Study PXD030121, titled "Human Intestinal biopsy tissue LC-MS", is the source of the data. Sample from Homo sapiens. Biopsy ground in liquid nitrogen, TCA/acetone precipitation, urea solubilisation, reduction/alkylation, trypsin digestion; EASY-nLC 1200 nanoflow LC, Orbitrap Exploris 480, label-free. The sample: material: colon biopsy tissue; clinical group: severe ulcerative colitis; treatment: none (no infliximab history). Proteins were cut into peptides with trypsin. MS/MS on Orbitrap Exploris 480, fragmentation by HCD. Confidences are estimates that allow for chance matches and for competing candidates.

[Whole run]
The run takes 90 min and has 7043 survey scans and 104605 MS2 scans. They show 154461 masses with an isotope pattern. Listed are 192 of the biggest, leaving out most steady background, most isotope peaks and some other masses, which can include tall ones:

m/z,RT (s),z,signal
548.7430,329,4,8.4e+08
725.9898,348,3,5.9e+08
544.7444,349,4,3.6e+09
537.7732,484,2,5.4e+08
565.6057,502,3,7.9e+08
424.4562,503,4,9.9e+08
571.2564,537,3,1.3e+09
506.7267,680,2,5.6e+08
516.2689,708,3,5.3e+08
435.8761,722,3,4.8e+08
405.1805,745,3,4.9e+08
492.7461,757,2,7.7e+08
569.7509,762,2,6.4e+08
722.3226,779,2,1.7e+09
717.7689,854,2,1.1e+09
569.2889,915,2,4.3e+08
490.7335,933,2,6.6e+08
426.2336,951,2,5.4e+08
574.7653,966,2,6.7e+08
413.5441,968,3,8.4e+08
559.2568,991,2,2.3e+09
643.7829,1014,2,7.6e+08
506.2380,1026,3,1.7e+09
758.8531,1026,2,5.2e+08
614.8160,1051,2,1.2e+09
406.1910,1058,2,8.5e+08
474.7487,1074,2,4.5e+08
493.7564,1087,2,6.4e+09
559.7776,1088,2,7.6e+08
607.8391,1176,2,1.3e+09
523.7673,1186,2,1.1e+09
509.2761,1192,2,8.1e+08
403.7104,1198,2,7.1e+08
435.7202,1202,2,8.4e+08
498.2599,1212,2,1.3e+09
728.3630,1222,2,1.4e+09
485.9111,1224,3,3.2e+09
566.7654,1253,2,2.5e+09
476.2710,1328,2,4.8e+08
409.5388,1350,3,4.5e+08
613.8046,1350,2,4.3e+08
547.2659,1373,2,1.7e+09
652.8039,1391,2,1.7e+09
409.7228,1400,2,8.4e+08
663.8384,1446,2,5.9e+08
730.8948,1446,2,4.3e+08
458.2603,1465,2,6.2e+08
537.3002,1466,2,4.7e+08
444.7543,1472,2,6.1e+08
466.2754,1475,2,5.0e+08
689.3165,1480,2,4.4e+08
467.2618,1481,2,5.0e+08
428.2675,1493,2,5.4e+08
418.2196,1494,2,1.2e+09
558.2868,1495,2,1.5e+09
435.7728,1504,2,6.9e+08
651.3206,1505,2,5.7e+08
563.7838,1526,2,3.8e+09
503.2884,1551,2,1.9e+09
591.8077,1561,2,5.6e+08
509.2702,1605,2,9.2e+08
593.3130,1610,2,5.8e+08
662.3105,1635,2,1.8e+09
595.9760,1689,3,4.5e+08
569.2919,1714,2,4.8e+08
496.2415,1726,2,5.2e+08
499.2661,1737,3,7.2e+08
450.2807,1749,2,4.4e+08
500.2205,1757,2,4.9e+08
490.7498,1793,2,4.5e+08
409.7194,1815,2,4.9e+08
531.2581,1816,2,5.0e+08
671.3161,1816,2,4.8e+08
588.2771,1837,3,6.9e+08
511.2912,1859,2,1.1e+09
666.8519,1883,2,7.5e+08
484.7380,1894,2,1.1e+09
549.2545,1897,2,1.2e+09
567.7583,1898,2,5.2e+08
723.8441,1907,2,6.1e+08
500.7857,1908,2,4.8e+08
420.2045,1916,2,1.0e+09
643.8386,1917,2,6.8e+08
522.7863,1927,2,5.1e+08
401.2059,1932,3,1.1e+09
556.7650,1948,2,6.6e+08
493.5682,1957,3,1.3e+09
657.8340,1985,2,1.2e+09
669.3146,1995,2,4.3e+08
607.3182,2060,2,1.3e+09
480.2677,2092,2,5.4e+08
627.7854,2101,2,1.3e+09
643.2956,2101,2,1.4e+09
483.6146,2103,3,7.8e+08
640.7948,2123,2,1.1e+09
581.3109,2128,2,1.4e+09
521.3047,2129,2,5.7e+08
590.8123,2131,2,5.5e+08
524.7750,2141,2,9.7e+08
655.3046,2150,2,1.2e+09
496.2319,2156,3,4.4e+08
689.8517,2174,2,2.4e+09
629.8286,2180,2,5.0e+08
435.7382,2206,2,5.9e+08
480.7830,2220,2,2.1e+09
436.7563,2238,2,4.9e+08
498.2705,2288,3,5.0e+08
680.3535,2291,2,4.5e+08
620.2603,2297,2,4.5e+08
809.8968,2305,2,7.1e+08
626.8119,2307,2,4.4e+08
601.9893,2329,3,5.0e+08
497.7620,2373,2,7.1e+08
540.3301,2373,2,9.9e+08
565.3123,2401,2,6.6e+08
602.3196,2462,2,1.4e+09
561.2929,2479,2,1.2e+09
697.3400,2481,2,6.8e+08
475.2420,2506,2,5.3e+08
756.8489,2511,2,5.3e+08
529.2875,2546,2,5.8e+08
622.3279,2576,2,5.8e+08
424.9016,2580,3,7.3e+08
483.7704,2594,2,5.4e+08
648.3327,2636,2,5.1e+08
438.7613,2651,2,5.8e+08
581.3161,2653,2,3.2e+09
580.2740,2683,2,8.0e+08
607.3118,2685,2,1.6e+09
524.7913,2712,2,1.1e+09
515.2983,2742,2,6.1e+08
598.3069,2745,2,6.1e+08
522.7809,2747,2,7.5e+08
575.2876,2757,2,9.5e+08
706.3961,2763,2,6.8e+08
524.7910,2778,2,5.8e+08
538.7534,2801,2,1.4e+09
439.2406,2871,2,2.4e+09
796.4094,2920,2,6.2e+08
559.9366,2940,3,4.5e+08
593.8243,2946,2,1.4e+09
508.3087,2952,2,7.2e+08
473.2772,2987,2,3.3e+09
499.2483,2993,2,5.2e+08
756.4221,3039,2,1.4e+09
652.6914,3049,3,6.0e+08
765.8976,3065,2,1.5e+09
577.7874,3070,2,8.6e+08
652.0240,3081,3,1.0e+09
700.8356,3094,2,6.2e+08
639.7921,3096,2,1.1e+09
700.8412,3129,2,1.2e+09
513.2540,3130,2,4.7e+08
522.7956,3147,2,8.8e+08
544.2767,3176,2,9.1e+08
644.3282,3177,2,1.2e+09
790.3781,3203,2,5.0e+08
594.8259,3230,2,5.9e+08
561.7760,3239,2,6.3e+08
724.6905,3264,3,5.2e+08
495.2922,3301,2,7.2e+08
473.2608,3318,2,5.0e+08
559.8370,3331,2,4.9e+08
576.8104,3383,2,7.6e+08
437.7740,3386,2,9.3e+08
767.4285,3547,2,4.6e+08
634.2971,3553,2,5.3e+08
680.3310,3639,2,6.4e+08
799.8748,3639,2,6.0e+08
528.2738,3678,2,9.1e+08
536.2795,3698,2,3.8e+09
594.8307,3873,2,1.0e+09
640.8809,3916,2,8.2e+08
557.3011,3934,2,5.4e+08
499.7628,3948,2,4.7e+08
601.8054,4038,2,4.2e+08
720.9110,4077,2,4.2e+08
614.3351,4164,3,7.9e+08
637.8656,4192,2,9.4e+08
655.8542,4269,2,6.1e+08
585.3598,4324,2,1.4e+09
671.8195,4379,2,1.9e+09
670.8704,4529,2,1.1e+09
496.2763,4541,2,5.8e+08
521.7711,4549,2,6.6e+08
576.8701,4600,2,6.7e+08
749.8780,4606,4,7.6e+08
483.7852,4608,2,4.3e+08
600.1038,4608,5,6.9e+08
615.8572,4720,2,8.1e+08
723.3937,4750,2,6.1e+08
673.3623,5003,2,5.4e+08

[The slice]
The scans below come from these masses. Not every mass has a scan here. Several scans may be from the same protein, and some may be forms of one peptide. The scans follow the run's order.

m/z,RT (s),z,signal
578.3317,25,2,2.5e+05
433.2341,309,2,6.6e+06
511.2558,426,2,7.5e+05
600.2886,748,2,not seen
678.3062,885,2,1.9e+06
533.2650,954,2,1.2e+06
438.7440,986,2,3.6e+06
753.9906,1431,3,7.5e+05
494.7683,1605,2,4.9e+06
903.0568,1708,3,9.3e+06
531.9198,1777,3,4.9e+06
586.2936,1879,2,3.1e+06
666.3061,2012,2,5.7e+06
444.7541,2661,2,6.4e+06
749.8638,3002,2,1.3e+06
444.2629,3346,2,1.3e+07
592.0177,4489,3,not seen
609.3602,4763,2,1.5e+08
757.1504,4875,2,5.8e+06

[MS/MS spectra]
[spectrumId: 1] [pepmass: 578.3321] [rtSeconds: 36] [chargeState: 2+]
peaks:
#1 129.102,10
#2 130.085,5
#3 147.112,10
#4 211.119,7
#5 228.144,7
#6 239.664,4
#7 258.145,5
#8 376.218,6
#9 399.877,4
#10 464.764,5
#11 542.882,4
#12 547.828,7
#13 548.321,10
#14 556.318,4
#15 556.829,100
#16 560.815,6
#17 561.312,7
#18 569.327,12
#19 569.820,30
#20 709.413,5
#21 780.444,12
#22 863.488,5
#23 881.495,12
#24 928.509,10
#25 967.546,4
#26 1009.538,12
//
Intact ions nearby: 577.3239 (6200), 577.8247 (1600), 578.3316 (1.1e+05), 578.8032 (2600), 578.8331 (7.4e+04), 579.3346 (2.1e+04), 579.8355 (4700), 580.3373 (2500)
Possible peptides:
* ARPAK(+43.01)AAATQK, probability 90%
Protein: Fibrinogen beta chain (FGB, P02675)
Peak identities: y1-18 at 129.102, y1-17 at 130.085, y1 at 147.112, b2-17 at 211.119, b2 at 228.144, y2-17 at 258.145, y3 at 376.218, y9^2 at 464.764, p-18^2 at 569.327, p-17^2 at 569.820, b7 at 709.413, b8 at 780.444, b9-18 at 863.488, b9 at 881.495, y9 at 928.509, b10 at 1009.538

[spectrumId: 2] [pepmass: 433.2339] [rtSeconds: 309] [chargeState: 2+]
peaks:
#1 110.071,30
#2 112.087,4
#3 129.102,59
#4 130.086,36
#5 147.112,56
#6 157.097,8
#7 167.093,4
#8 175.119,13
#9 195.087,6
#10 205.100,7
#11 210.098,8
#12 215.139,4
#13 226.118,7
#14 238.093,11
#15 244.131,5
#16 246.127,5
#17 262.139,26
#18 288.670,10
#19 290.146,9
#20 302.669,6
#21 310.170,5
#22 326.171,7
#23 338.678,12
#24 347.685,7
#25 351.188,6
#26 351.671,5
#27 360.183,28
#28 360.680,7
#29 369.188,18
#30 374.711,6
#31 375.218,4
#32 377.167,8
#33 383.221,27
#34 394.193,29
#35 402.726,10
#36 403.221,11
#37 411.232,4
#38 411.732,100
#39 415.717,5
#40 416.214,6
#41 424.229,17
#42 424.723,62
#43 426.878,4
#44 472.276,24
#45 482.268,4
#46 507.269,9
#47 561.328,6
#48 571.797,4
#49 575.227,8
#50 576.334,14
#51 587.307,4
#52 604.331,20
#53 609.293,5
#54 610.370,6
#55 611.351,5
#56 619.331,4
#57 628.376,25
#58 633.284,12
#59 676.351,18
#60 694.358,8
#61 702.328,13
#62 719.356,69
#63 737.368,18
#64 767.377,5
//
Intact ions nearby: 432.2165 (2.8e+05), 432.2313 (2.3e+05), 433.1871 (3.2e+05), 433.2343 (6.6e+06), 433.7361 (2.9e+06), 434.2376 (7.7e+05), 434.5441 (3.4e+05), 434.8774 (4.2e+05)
Possible peptides:
* (+43.01)-GHRPLDK, probability 90%
Protein: Fibrinogen beta chain (FGB, P02675)
Peak identities: Imm-H at 110.071, Imm-R-17 at 112.087, y1-18 at 129.102, y1-17 at 130.086, y1 at 147.112, a2 at 210.098, b2 at 238.093, y2-18 at 244.131, b4^2 at 246.127, y2 at 262.139, b5^2 at 302.669, int(PLD) at 326.171, b6-17^2 at 351.671, b6^2 at 360.183, y6-17^2 at 374.711, b3-17 at 377.167, y6^2 at 383.221, b3 at 394.193, p-18^2 at 424.229, p-17^2 at 424.723, y4 at 472.276, int(RPLD) at 482.268, a5 at 576.334, b5-17 at 587.307, b5 at 604.331, y5-18 at 610.370, y5-17 at 611.351, y5 at 628.376, b6-17 at 702.328, b6 at 719.356

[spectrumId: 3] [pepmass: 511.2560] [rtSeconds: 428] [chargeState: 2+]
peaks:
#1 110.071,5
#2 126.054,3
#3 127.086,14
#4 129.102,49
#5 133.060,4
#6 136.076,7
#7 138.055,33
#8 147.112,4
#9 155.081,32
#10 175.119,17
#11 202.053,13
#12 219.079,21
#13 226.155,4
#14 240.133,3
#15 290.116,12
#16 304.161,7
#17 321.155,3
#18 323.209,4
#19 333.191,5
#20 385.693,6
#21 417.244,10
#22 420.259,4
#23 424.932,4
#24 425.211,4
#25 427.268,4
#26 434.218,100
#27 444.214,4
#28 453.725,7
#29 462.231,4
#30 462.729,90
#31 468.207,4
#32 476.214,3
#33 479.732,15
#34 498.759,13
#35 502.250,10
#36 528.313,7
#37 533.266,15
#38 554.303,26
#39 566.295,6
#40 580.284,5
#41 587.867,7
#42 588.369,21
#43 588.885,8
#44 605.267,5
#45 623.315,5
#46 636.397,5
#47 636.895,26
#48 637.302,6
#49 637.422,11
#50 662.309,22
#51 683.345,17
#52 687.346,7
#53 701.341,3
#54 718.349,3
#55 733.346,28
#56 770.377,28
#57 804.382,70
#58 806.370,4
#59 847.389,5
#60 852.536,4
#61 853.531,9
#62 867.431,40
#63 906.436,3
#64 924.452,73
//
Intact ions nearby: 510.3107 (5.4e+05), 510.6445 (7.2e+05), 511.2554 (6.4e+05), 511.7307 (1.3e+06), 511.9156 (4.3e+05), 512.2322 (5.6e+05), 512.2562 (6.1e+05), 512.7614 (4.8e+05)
Possible peptides:
* PGPSEHIER, probability 99%
Protein: Vasodilator-stimulated phosphoprotein (VASP, P50552)
Peak identities: Imm-H at 110.071, a2 at 127.086, b2 at 155.081, y1 at 175.119, y2 at 304.161, b4-18 at 321.155, y6^2 at 385.693, y3 at 417.244, y7-18^2 at 425.211, y7^2 at 434.218, y8-18^2 at 453.725, y8^2 at 462.729, b5 at 468.207, p-18^2 at 502.250, y4 at 554.303, b6 at 605.267, y5 at 683.345, b7 at 718.349, y6 at 770.377, b8 at 847.389, y7 at 867.431, y8-18 at 906.436, y8 at 924.452

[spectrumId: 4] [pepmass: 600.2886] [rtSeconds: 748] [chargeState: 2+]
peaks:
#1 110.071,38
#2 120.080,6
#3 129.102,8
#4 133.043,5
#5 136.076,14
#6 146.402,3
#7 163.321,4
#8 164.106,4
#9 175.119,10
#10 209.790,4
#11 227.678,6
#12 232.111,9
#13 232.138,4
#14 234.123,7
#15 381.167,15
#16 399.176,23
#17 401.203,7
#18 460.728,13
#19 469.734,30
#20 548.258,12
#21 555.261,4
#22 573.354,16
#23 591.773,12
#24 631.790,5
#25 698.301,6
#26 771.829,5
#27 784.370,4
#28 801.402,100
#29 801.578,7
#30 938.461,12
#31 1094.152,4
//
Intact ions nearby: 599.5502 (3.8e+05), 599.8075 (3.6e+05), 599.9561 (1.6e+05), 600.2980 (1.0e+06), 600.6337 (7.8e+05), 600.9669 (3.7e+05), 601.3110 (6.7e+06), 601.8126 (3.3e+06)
Possible peptides:
* NFHPQC(+57.02)LQR, probability 65%
Protein: Solute carrier organic anion transporter family member 4C1 (SLCO4C1, Q6ZQN7), if the peptide is right
Peak identities: Imm-H at 110.071, Imm-F at 120.080, Imm-C(cam) at 133.043, y1 at 175.119, a2 at 234.123, b3-18 at 381.167, b3 at 399.176, y6^2 at 401.203, y7^2 at 469.734, p-17^2 at 591.773, y6-17 at 784.370, y6 at 801.402, y7 at 938.461

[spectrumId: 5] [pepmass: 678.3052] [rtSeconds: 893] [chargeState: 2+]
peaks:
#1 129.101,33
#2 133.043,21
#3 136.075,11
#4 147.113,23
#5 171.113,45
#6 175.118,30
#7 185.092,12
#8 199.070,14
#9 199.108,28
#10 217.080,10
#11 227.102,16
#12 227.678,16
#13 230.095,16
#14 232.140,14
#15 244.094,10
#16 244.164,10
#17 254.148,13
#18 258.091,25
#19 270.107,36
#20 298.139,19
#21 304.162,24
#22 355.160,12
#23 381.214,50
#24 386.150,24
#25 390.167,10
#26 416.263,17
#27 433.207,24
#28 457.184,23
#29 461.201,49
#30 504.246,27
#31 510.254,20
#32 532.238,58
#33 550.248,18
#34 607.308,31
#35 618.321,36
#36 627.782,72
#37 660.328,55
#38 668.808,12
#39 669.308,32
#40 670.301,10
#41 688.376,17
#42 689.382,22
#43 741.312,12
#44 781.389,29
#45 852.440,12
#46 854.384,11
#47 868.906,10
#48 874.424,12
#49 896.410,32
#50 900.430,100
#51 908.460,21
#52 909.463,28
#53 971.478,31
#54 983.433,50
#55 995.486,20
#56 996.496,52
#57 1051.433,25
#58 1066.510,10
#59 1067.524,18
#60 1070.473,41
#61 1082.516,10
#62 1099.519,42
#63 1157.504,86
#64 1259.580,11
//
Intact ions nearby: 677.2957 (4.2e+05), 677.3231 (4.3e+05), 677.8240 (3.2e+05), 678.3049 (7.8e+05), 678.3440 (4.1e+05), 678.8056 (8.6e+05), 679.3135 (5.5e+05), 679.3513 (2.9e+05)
Possible peptides:
* TPSSSDYSDLQR, probability 99%
Protein: Vasodilator-stimulated phosphoprotein (VASP, P50552)
Peak identities: Imm-Y at 136.075, a2 at 171.113, y1 at 175.118, b2 at 199.108, b4-18 at 355.160, y3 at 416.263, y5 at 618.321, y11^2 at 627.782, p-18^2 at 669.308, y6 at 781.389, y7 at 896.410, y8 at 983.433, y9 at 1070.473, y10 at 1157.504

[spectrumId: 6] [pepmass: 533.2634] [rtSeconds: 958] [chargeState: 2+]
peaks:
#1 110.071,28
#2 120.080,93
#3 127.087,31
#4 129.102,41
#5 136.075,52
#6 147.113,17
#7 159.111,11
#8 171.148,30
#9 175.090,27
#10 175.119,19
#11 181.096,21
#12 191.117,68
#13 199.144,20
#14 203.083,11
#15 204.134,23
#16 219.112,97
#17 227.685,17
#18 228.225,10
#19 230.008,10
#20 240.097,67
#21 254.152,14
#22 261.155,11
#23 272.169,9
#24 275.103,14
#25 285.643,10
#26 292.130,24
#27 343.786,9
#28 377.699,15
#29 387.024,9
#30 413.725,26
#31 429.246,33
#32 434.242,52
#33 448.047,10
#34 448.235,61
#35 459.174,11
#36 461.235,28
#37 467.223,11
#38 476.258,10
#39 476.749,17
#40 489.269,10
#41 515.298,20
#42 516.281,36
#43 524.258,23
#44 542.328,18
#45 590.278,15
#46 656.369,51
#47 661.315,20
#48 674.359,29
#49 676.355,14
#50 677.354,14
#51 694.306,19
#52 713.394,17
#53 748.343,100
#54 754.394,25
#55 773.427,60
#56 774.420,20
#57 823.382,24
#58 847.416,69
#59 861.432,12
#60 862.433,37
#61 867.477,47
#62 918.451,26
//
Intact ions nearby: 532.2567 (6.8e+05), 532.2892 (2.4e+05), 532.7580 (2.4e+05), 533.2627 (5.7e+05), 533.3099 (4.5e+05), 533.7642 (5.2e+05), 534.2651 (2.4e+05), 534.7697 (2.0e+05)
Possible peptides:
* FAVSAEAENK, probability 99%
Protein: Protein KHNYN (KHNYN, O15037)
Peak identities: Imm-F at 120.080, y1-18 at 129.102, y1 at 147.113, a2 at 191.117, b2 at 219.112, y2 at 261.155, y4 at 461.235, p-18^2 at 524.258, y5 at 590.278, y6 at 661.315, y7 at 748.343, y8 at 847.416, y9 at 918.451

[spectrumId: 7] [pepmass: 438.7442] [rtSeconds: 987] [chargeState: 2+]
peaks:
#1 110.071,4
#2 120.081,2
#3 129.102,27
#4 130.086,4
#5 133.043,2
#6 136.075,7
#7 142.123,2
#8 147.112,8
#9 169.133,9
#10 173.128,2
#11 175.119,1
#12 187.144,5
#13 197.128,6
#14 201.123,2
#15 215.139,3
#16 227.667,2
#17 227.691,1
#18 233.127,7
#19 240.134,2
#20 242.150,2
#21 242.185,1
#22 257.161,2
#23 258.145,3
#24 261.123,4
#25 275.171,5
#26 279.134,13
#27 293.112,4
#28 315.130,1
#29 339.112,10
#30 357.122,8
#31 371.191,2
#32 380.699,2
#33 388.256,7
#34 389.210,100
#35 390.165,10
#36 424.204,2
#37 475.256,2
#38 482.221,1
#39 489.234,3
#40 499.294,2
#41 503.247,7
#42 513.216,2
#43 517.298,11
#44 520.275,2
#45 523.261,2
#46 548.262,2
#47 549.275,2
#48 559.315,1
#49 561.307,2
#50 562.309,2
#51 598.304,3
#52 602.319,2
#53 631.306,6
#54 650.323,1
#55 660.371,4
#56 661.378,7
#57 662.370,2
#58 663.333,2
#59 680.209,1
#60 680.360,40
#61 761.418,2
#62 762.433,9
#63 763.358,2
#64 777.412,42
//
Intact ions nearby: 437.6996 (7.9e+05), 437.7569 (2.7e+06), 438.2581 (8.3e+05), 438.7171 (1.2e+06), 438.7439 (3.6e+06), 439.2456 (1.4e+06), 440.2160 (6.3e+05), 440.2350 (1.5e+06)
Possible peptides:
* VPYEIQK, probability 99%
Protein: N-myc-interactor (NMI, Q13287)
Peak identities: y1-18 at 129.102, y1-17 at 130.086, Imm-Y at 136.075, y1 at 147.112, a2 at 169.133, b2 at 197.128, int(PY-28) at 233.127, int(IQ) at 242.150, y2-18 at 257.161, y2-17 at 258.145, int(PY) at 261.123, y2 at 275.171, int(YE) at 293.112, int(EIQ) at 371.191, y6-17^2 at 380.699, y3 at 388.256, y6^2 at 389.210, int(PYE) at 390.165, b4 at 489.234, int(PYEI) at 503.247, y4 at 517.298, b5 at 602.319, int(PYEIQ) at 631.306, y5-17 at 663.333, y5 at 680.360, y6 at 777.412

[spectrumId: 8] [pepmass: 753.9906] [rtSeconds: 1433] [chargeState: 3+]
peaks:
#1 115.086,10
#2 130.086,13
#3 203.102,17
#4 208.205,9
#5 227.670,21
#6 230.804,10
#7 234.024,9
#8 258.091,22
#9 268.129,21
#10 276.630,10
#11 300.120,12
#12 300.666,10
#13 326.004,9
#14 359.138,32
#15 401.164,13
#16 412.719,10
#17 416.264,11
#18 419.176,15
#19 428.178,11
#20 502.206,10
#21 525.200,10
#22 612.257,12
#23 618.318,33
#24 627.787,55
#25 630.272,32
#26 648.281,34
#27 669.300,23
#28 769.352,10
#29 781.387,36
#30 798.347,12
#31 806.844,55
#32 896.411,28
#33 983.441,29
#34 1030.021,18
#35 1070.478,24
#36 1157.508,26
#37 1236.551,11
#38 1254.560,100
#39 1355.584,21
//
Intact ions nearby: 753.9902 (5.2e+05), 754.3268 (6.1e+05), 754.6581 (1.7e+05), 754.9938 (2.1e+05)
Relative to scan 5, this peptide measures about 904.35 Da heavier. Recurring here: scan 5's y3, y5, y6, y7, y8, y9, y10 and y11^2.
Possible peptides:
* TTSETQPC(+57.02)TPSSSDYSDLQR, probability 99%
Protein: Vasodilator-stimulated phosphoprotein (VASP, P50552)
Peak identities: b2 at 203.102, int(PC(+57.02)) at 258.091, int(PC(+57.02)T) at 359.138, b4-18 at 401.164, y3 at 416.264, b4 at 419.176, b5-18 at 502.206, y5 at 618.318, y11^2 at 627.787, b6-18 at 630.272, b6 at 648.281, y12-18^2 at 669.300, y6 at 781.387, y14-17^2 at 798.347, y14^2 at 806.844, y7 at 896.411, y8 at 983.441, y9 at 1070.478, y10 at 1157.508, y11-18 at 1236.551, y11 at 1254.560, y12 at 1355.584

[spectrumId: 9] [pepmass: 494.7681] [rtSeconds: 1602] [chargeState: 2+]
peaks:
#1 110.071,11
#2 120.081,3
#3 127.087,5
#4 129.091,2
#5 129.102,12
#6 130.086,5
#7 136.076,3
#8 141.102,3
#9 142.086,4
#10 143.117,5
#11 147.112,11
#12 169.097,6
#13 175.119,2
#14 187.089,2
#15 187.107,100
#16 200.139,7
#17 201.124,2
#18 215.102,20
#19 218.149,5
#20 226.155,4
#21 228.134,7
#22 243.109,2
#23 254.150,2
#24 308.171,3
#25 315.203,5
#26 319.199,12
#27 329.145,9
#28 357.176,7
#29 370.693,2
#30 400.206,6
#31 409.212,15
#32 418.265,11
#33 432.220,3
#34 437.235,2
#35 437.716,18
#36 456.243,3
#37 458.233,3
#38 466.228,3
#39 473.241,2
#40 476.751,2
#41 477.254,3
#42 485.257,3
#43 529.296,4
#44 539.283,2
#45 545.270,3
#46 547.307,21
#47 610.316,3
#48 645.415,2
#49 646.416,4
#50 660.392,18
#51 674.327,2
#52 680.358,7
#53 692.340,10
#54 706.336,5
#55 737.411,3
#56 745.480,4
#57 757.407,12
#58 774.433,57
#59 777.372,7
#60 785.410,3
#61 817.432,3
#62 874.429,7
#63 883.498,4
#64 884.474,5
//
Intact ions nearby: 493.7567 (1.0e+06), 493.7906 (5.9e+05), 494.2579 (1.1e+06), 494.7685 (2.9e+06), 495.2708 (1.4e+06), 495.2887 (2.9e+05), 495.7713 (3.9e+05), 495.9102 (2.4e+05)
Possible peptides:
* DVNLEVTAK, probability 99%
Protein: N-myc-interactor (NMI, Q13287)
Peak identities: y1-18 at 129.102, y1-17 at 130.086, y1 at 147.112, a2 at 187.107, y2-18 at 200.139, y2-17 at 201.124, b2 at 215.102, y2 at 218.149, int(NL) at 228.134, y3 at 319.199, b3 at 329.145, int(NLE) at 357.176, y4 at 418.265, int(VNLE) at 456.243, y5-18 at 529.296, y5 at 547.307, y6 at 660.392, y7-17 at 757.407, y7 at 774.433

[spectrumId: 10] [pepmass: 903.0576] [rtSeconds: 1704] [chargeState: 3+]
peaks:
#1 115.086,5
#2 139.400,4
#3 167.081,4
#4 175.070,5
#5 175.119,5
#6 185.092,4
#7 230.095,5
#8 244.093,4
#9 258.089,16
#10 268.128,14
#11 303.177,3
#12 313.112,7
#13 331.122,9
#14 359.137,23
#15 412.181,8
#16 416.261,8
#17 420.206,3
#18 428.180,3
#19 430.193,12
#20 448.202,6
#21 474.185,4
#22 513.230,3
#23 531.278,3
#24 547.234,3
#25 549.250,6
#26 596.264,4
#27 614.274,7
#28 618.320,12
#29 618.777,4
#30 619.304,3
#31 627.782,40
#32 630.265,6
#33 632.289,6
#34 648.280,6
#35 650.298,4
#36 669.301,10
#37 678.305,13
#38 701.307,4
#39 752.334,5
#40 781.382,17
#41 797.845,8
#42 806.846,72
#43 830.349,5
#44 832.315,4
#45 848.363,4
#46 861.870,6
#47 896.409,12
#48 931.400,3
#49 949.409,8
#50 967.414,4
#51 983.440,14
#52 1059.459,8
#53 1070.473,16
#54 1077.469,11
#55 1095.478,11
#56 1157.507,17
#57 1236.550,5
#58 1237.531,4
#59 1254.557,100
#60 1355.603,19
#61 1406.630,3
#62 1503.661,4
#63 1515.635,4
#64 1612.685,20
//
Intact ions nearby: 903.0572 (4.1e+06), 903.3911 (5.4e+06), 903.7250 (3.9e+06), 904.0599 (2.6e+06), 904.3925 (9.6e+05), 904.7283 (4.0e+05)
Relative to scan 8, the neutral mass is about 447.20 Da heavier. Recurring here: scan 8's y7, y8, y9, y10, y11, y11^2, y12 and y14^2. Shifted by that mass: scan 8's b2 to 650.298 (b7 here), b6 to 1095.478 (b11 here).
Possible peptides:
* SSSSVTTSETQPC(+57.02)TPSSSDYSDLQR, probability 99%
Protein: Vasodilator-stimulated phosphoprotein (VASP, P50552)
Peak identities: int(PS-18) at 167.081, b2 at 175.070, y1 at 175.119, int(PS) at 185.092, int(PC(+57.02)-28) at 230.095, b3-18 at 244.093, int(PC(+57.02)) at 258.089, y2 at 303.177, b4-18 at 331.122, int(PC(+57.02)T) at 359.137, y3 at 416.261, a5 at 420.206, b5-18 at 430.193, b5 at 448.202, int(PSSSD) at 474.185, b6 at 549.250, y5 at 618.320, y11-18^2 at 618.777, y11^2 at 627.782, b7-18 at 632.289, b7 at 650.298, y12-18^2 at 669.301, y12^2 at 678.305, y6 at 781.382, y14-18^2 at 797.845, y14^2 at 806.846, b9-18 at 848.363, y15-18^2 at 861.870, y7 at 896.409, b10-18 at 949.409, b10 at 967.414, y8 at 983.440, y9 at 1070.473, b11-18 at 1077.469, b11 at 1095.478, y10 at 1157.507, y11-18 at 1236.550, y11-17 at 1237.531, y11 at 1254.557, y12 at 1355.603, y13 at 1515.635, y14 at 1612.685

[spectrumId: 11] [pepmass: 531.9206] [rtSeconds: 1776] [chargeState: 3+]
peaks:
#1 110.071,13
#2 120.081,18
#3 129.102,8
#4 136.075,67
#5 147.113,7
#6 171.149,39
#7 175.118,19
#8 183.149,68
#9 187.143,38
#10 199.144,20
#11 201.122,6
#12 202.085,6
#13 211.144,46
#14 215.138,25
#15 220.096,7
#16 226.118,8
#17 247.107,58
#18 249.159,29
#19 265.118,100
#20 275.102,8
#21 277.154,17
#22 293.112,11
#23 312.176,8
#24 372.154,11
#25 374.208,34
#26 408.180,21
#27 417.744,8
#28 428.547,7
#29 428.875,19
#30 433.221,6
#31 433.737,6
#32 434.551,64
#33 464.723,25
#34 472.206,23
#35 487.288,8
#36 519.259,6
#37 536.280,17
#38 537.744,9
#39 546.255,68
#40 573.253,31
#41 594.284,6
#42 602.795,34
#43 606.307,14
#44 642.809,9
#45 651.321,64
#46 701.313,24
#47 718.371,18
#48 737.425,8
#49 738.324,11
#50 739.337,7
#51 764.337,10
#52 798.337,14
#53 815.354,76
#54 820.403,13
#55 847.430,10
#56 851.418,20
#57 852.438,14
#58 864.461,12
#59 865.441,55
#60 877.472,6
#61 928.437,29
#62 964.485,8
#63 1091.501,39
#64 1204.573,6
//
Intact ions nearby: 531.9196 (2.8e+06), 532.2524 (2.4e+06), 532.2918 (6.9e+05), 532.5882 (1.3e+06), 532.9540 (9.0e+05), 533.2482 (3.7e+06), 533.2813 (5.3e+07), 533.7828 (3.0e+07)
Possible peptides:
* EYPLYINQTC(+57.02)HR, probability 99%
Protein: N-myc-interactor (NMI, Q13287)
Peak identities: Imm-H at 110.071, Imm-Y at 136.075, y1 at 175.118, int(PL-28) at 183.149, int(PL) at 211.144, int(LY-28) at 249.159, a2 at 265.118, b2-18 at 275.102, int(LY) at 277.154, b2 at 293.112, y2 at 312.176, b3-18 at 372.154, int(YPL) at 374.208, y6^2 at 408.180, y10^3 at 434.551, y7^2 at 464.723, y3 at 472.206, int(PLYI) at 487.288, y8-17^2 at 537.744, y8^2 at 546.255, y4 at 573.253, y9-17^2 at 594.284, y9^2 at 602.795, y10-17^2 at 642.809, y10^2 at 651.321, y5 at 701.313, y6 at 815.354, y7 at 928.437, y8 at 1091.501, y9 at 1204.573

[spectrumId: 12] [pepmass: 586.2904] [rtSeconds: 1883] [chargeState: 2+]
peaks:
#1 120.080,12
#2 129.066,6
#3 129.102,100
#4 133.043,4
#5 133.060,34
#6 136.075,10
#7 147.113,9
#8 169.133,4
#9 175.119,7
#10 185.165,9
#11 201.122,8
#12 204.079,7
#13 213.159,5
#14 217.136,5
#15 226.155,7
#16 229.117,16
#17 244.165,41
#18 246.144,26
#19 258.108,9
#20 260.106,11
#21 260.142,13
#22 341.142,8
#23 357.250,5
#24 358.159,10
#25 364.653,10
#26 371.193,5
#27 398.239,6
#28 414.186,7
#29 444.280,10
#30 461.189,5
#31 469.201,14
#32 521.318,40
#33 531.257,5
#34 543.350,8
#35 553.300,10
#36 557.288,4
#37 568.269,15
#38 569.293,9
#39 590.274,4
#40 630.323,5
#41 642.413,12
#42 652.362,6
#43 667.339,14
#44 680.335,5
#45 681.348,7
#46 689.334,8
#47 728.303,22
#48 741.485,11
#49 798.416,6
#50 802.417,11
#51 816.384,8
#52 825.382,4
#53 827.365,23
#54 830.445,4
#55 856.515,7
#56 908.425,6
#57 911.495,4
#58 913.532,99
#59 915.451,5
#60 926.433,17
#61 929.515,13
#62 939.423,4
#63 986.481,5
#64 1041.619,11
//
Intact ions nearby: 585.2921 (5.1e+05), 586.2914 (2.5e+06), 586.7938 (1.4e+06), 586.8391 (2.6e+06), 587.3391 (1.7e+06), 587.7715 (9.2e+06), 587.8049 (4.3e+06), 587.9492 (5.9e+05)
Possible peptides:
* MQPDQQVVIN, probability 99%
Protein: Vasodilator-stimulated phosphoprotein (VASP, P50552)
Peak identities: y1 at 133.060, y2-17 at 229.117, y2 at 246.144, b2 at 260.106, y4 at 444.280, b6 at 728.303, b7 at 827.365, b8-18 at 908.425, b8 at 926.433

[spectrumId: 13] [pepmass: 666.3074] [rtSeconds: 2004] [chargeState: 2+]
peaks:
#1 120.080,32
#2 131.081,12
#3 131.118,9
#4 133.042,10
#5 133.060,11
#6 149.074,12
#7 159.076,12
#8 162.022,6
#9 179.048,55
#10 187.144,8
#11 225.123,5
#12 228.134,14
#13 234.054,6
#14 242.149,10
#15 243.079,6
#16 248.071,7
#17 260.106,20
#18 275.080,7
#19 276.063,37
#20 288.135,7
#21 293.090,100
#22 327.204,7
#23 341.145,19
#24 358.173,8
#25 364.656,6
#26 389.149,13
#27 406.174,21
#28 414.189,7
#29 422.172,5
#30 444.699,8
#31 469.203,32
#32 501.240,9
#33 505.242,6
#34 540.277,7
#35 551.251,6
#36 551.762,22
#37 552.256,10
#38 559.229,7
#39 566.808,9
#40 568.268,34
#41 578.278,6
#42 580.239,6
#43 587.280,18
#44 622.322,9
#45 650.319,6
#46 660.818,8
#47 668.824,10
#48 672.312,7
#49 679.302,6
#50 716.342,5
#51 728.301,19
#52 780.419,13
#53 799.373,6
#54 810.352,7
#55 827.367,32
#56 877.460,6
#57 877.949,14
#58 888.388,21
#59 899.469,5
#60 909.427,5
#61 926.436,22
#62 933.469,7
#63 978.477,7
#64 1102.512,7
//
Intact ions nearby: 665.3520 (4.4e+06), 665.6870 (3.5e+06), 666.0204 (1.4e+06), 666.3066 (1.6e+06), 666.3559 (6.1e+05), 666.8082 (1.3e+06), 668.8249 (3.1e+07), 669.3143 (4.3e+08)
Compared with scan 12, the neutral mass is about 160.03 Da heavier. The peaks in common include that scan's b2, b6, b7 and b8. Moved by the same mass: scan 12's y1 to 293.090 (y2 here), y2 to 406.174 (y3 here).
Possible peptides:
* MQPDQQVVINC(+57.02), probability 99%
Protein: Vasodilator-stimulated phosphoprotein (VASP, P50552)
Peak identities: Imm-C(cam) at 133.042, y1 at 179.048, int(QV) at 228.134, b2-17 at 243.079, b2 at 260.106, y2-18 at 275.080, y2-17 at 276.063, y2 at 293.090, int(QVV) at 327.204, int(QPD) at 341.145, y3-17 at 389.149, y3 at 406.174, int(QPDQ) at 469.203, y4 at 505.242, int(PDQQV) at 568.268, y5-17 at 587.280, b6 at 728.301, a7 at 799.373, b7 at 827.367, b8 at 926.436

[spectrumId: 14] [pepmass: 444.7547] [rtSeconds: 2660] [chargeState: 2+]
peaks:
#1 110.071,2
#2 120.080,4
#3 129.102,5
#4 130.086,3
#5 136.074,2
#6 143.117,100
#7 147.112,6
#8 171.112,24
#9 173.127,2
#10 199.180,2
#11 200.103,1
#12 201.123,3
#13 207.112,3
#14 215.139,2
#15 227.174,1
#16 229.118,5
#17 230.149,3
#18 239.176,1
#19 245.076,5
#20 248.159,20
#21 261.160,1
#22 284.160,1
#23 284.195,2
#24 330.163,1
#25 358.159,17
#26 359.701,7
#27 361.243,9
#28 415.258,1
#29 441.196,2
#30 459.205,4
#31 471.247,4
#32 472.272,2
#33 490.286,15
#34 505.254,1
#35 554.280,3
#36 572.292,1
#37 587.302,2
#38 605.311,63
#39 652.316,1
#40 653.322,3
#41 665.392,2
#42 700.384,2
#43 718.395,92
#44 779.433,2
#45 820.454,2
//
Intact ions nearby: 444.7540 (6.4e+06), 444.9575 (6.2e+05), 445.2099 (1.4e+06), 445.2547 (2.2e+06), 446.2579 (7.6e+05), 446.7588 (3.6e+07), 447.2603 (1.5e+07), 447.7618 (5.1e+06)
Possible peptides:
* GLIDEITK, probability 99%
Protein: N-myc-interactor (NMI, Q13287)
Peak identities: y1-18 at 129.102, y1-17 at 130.086, a2 at 143.117, y1 at 147.112, b2 at 171.112, int(LI-28) at 199.180, int(ID-28) at 201.123, int(IT) at 215.139, int(LI) at 227.174, int(ID) at 229.118, y2-18 at 230.149, int(DE) at 245.076, y2 at 248.159, b3 at 284.195, int(IDE) at 358.159, y6^2 at 359.701, y3 at 361.243, int(DEIT) at 459.205, int(LIDE) at 471.247, y4-18 at 472.272, y4 at 490.286, y5-18 at 587.302, y5 at 605.311, y6-18 at 700.384, y6 at 718.395

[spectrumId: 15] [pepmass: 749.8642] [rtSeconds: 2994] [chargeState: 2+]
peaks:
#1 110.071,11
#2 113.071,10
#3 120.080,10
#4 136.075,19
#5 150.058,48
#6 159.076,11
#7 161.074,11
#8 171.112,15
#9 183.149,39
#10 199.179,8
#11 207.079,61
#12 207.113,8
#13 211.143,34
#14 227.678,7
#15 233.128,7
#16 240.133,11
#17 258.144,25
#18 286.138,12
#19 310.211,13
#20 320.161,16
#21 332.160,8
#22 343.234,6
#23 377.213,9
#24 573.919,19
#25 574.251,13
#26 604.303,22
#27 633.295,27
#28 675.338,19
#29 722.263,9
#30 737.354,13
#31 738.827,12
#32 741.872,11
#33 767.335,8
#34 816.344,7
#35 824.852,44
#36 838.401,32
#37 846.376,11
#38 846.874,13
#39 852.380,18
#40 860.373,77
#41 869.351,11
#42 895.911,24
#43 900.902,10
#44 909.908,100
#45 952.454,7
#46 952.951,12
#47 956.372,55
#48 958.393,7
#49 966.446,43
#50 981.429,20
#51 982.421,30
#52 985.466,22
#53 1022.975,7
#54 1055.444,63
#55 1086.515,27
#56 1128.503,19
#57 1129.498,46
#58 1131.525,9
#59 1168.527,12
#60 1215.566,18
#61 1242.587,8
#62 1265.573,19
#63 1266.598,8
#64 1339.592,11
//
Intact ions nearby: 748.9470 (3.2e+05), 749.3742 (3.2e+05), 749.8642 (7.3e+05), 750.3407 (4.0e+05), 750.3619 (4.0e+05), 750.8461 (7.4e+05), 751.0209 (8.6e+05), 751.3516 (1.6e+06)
Possible peptides:
* LGSLFEDTC(+57.02)VTTR, probability 90%
Protein: Solute carrier organic anion transporter family member 4C1 (SLCO4C1, Q6ZQN7)
Peak identities: Imm-F at 120.080, b2 at 171.112, b3-18 at 240.133, b3 at 258.144, y3 at 377.213, y6 at 737.354, y7 at 852.380, y8 at 981.429, y9 at 1128.503

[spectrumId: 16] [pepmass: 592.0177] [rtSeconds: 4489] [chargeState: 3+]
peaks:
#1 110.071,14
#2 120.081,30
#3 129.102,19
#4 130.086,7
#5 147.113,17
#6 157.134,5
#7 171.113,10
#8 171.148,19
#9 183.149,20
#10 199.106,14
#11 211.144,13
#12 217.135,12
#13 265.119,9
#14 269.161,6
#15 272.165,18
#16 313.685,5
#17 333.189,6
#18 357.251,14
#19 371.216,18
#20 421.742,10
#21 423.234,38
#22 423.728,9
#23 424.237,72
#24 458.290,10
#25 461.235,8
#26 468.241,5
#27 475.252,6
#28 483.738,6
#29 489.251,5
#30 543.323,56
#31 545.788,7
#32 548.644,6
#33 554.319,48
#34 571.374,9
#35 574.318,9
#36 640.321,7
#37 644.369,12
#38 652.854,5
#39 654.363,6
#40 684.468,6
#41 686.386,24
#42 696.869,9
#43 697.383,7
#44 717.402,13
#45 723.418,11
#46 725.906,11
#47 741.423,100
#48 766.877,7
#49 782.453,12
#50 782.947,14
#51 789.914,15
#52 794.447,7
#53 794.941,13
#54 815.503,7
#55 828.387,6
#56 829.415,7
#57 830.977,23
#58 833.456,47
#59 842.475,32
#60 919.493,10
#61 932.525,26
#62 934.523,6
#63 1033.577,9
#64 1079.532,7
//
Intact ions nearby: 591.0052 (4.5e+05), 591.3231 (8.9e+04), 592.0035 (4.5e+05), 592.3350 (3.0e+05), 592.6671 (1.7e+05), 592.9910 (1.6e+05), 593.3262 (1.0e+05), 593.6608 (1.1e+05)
Possible peptides:
* IPLQELHQMILTPIK, probability 90%
Protein: Protein Smaug homolog 1 (SAMD4A, Q9UPU9)
Peak identities: Imm-H at 110.071, y1-18 at 129.102, y1-17 at 130.086, y1 at 147.113, a2 at 183.149, b2 at 211.144, y3 at 357.251, y4 at 458.290, b9^2 at 545.788, y14^3 at 554.319, y5 at 571.374, y6 at 684.468, y12-17^2 at 717.402, y12^2 at 725.906, y13^2 at 782.453, y7 at 815.503, y14^2 at 830.977

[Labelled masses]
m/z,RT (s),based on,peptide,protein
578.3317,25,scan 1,ARPAK(+43.01)AAATQK,FGB
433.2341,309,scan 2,(+43.01)-GHRPLDK,FGB
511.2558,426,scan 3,PGPSEHIER,VASP
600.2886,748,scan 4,NFHPQC(+57.02)LQR (uncertain),"SLCO4C1, if the peptide is right"
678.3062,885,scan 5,TPSSSDYSDLQR,VASP
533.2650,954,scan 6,FAVSAEAENK,KHNYN
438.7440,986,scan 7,VPYEIQK,NMI
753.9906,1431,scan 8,TTSETQPC(+57.02)TPSSSDYSDLQR,VASP
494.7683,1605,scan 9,DVNLEVTAK,NMI
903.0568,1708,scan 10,SSSSVTTSETQPC(+57.02)TPSSSDYSDLQR,VASP
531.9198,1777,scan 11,EYPLYINQTC(+57.02)HR,NMI
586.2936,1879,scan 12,MQPDQQVVIN,VASP
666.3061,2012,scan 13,MQPDQQVVINC(+57.02),VASP
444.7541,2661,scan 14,GLIDEITK,NMI
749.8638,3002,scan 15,LGSLFEDTC(+57.02)VTTR,SLCO4C1
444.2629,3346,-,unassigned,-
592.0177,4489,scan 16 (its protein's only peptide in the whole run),IPLQELHQMILTPIK,SAMD4A (rests on one peptide)
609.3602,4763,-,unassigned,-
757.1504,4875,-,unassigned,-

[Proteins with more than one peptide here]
- Scans 1 and 2: 2 peptides of Fibrinogen beta chain (FGB, P02675). These scans cover residues 45-51 and 73-83 of its 491 residues.
- Scans 3, 5, 8, 10, 12 and 13: 6 peptides of Vasodilator-stimulated phosphoprotein (VASP, P50552). These scans cover residues 54-64, 146-154 and 322-346 of its 380 residues.
- Scans 7, 9, 11 and 14: 4 peptides of N-myc-interactor (NMI, Q13287). These scans cover residues 28-35, 96-102, 130-138 and 221-232 of its 307 residues.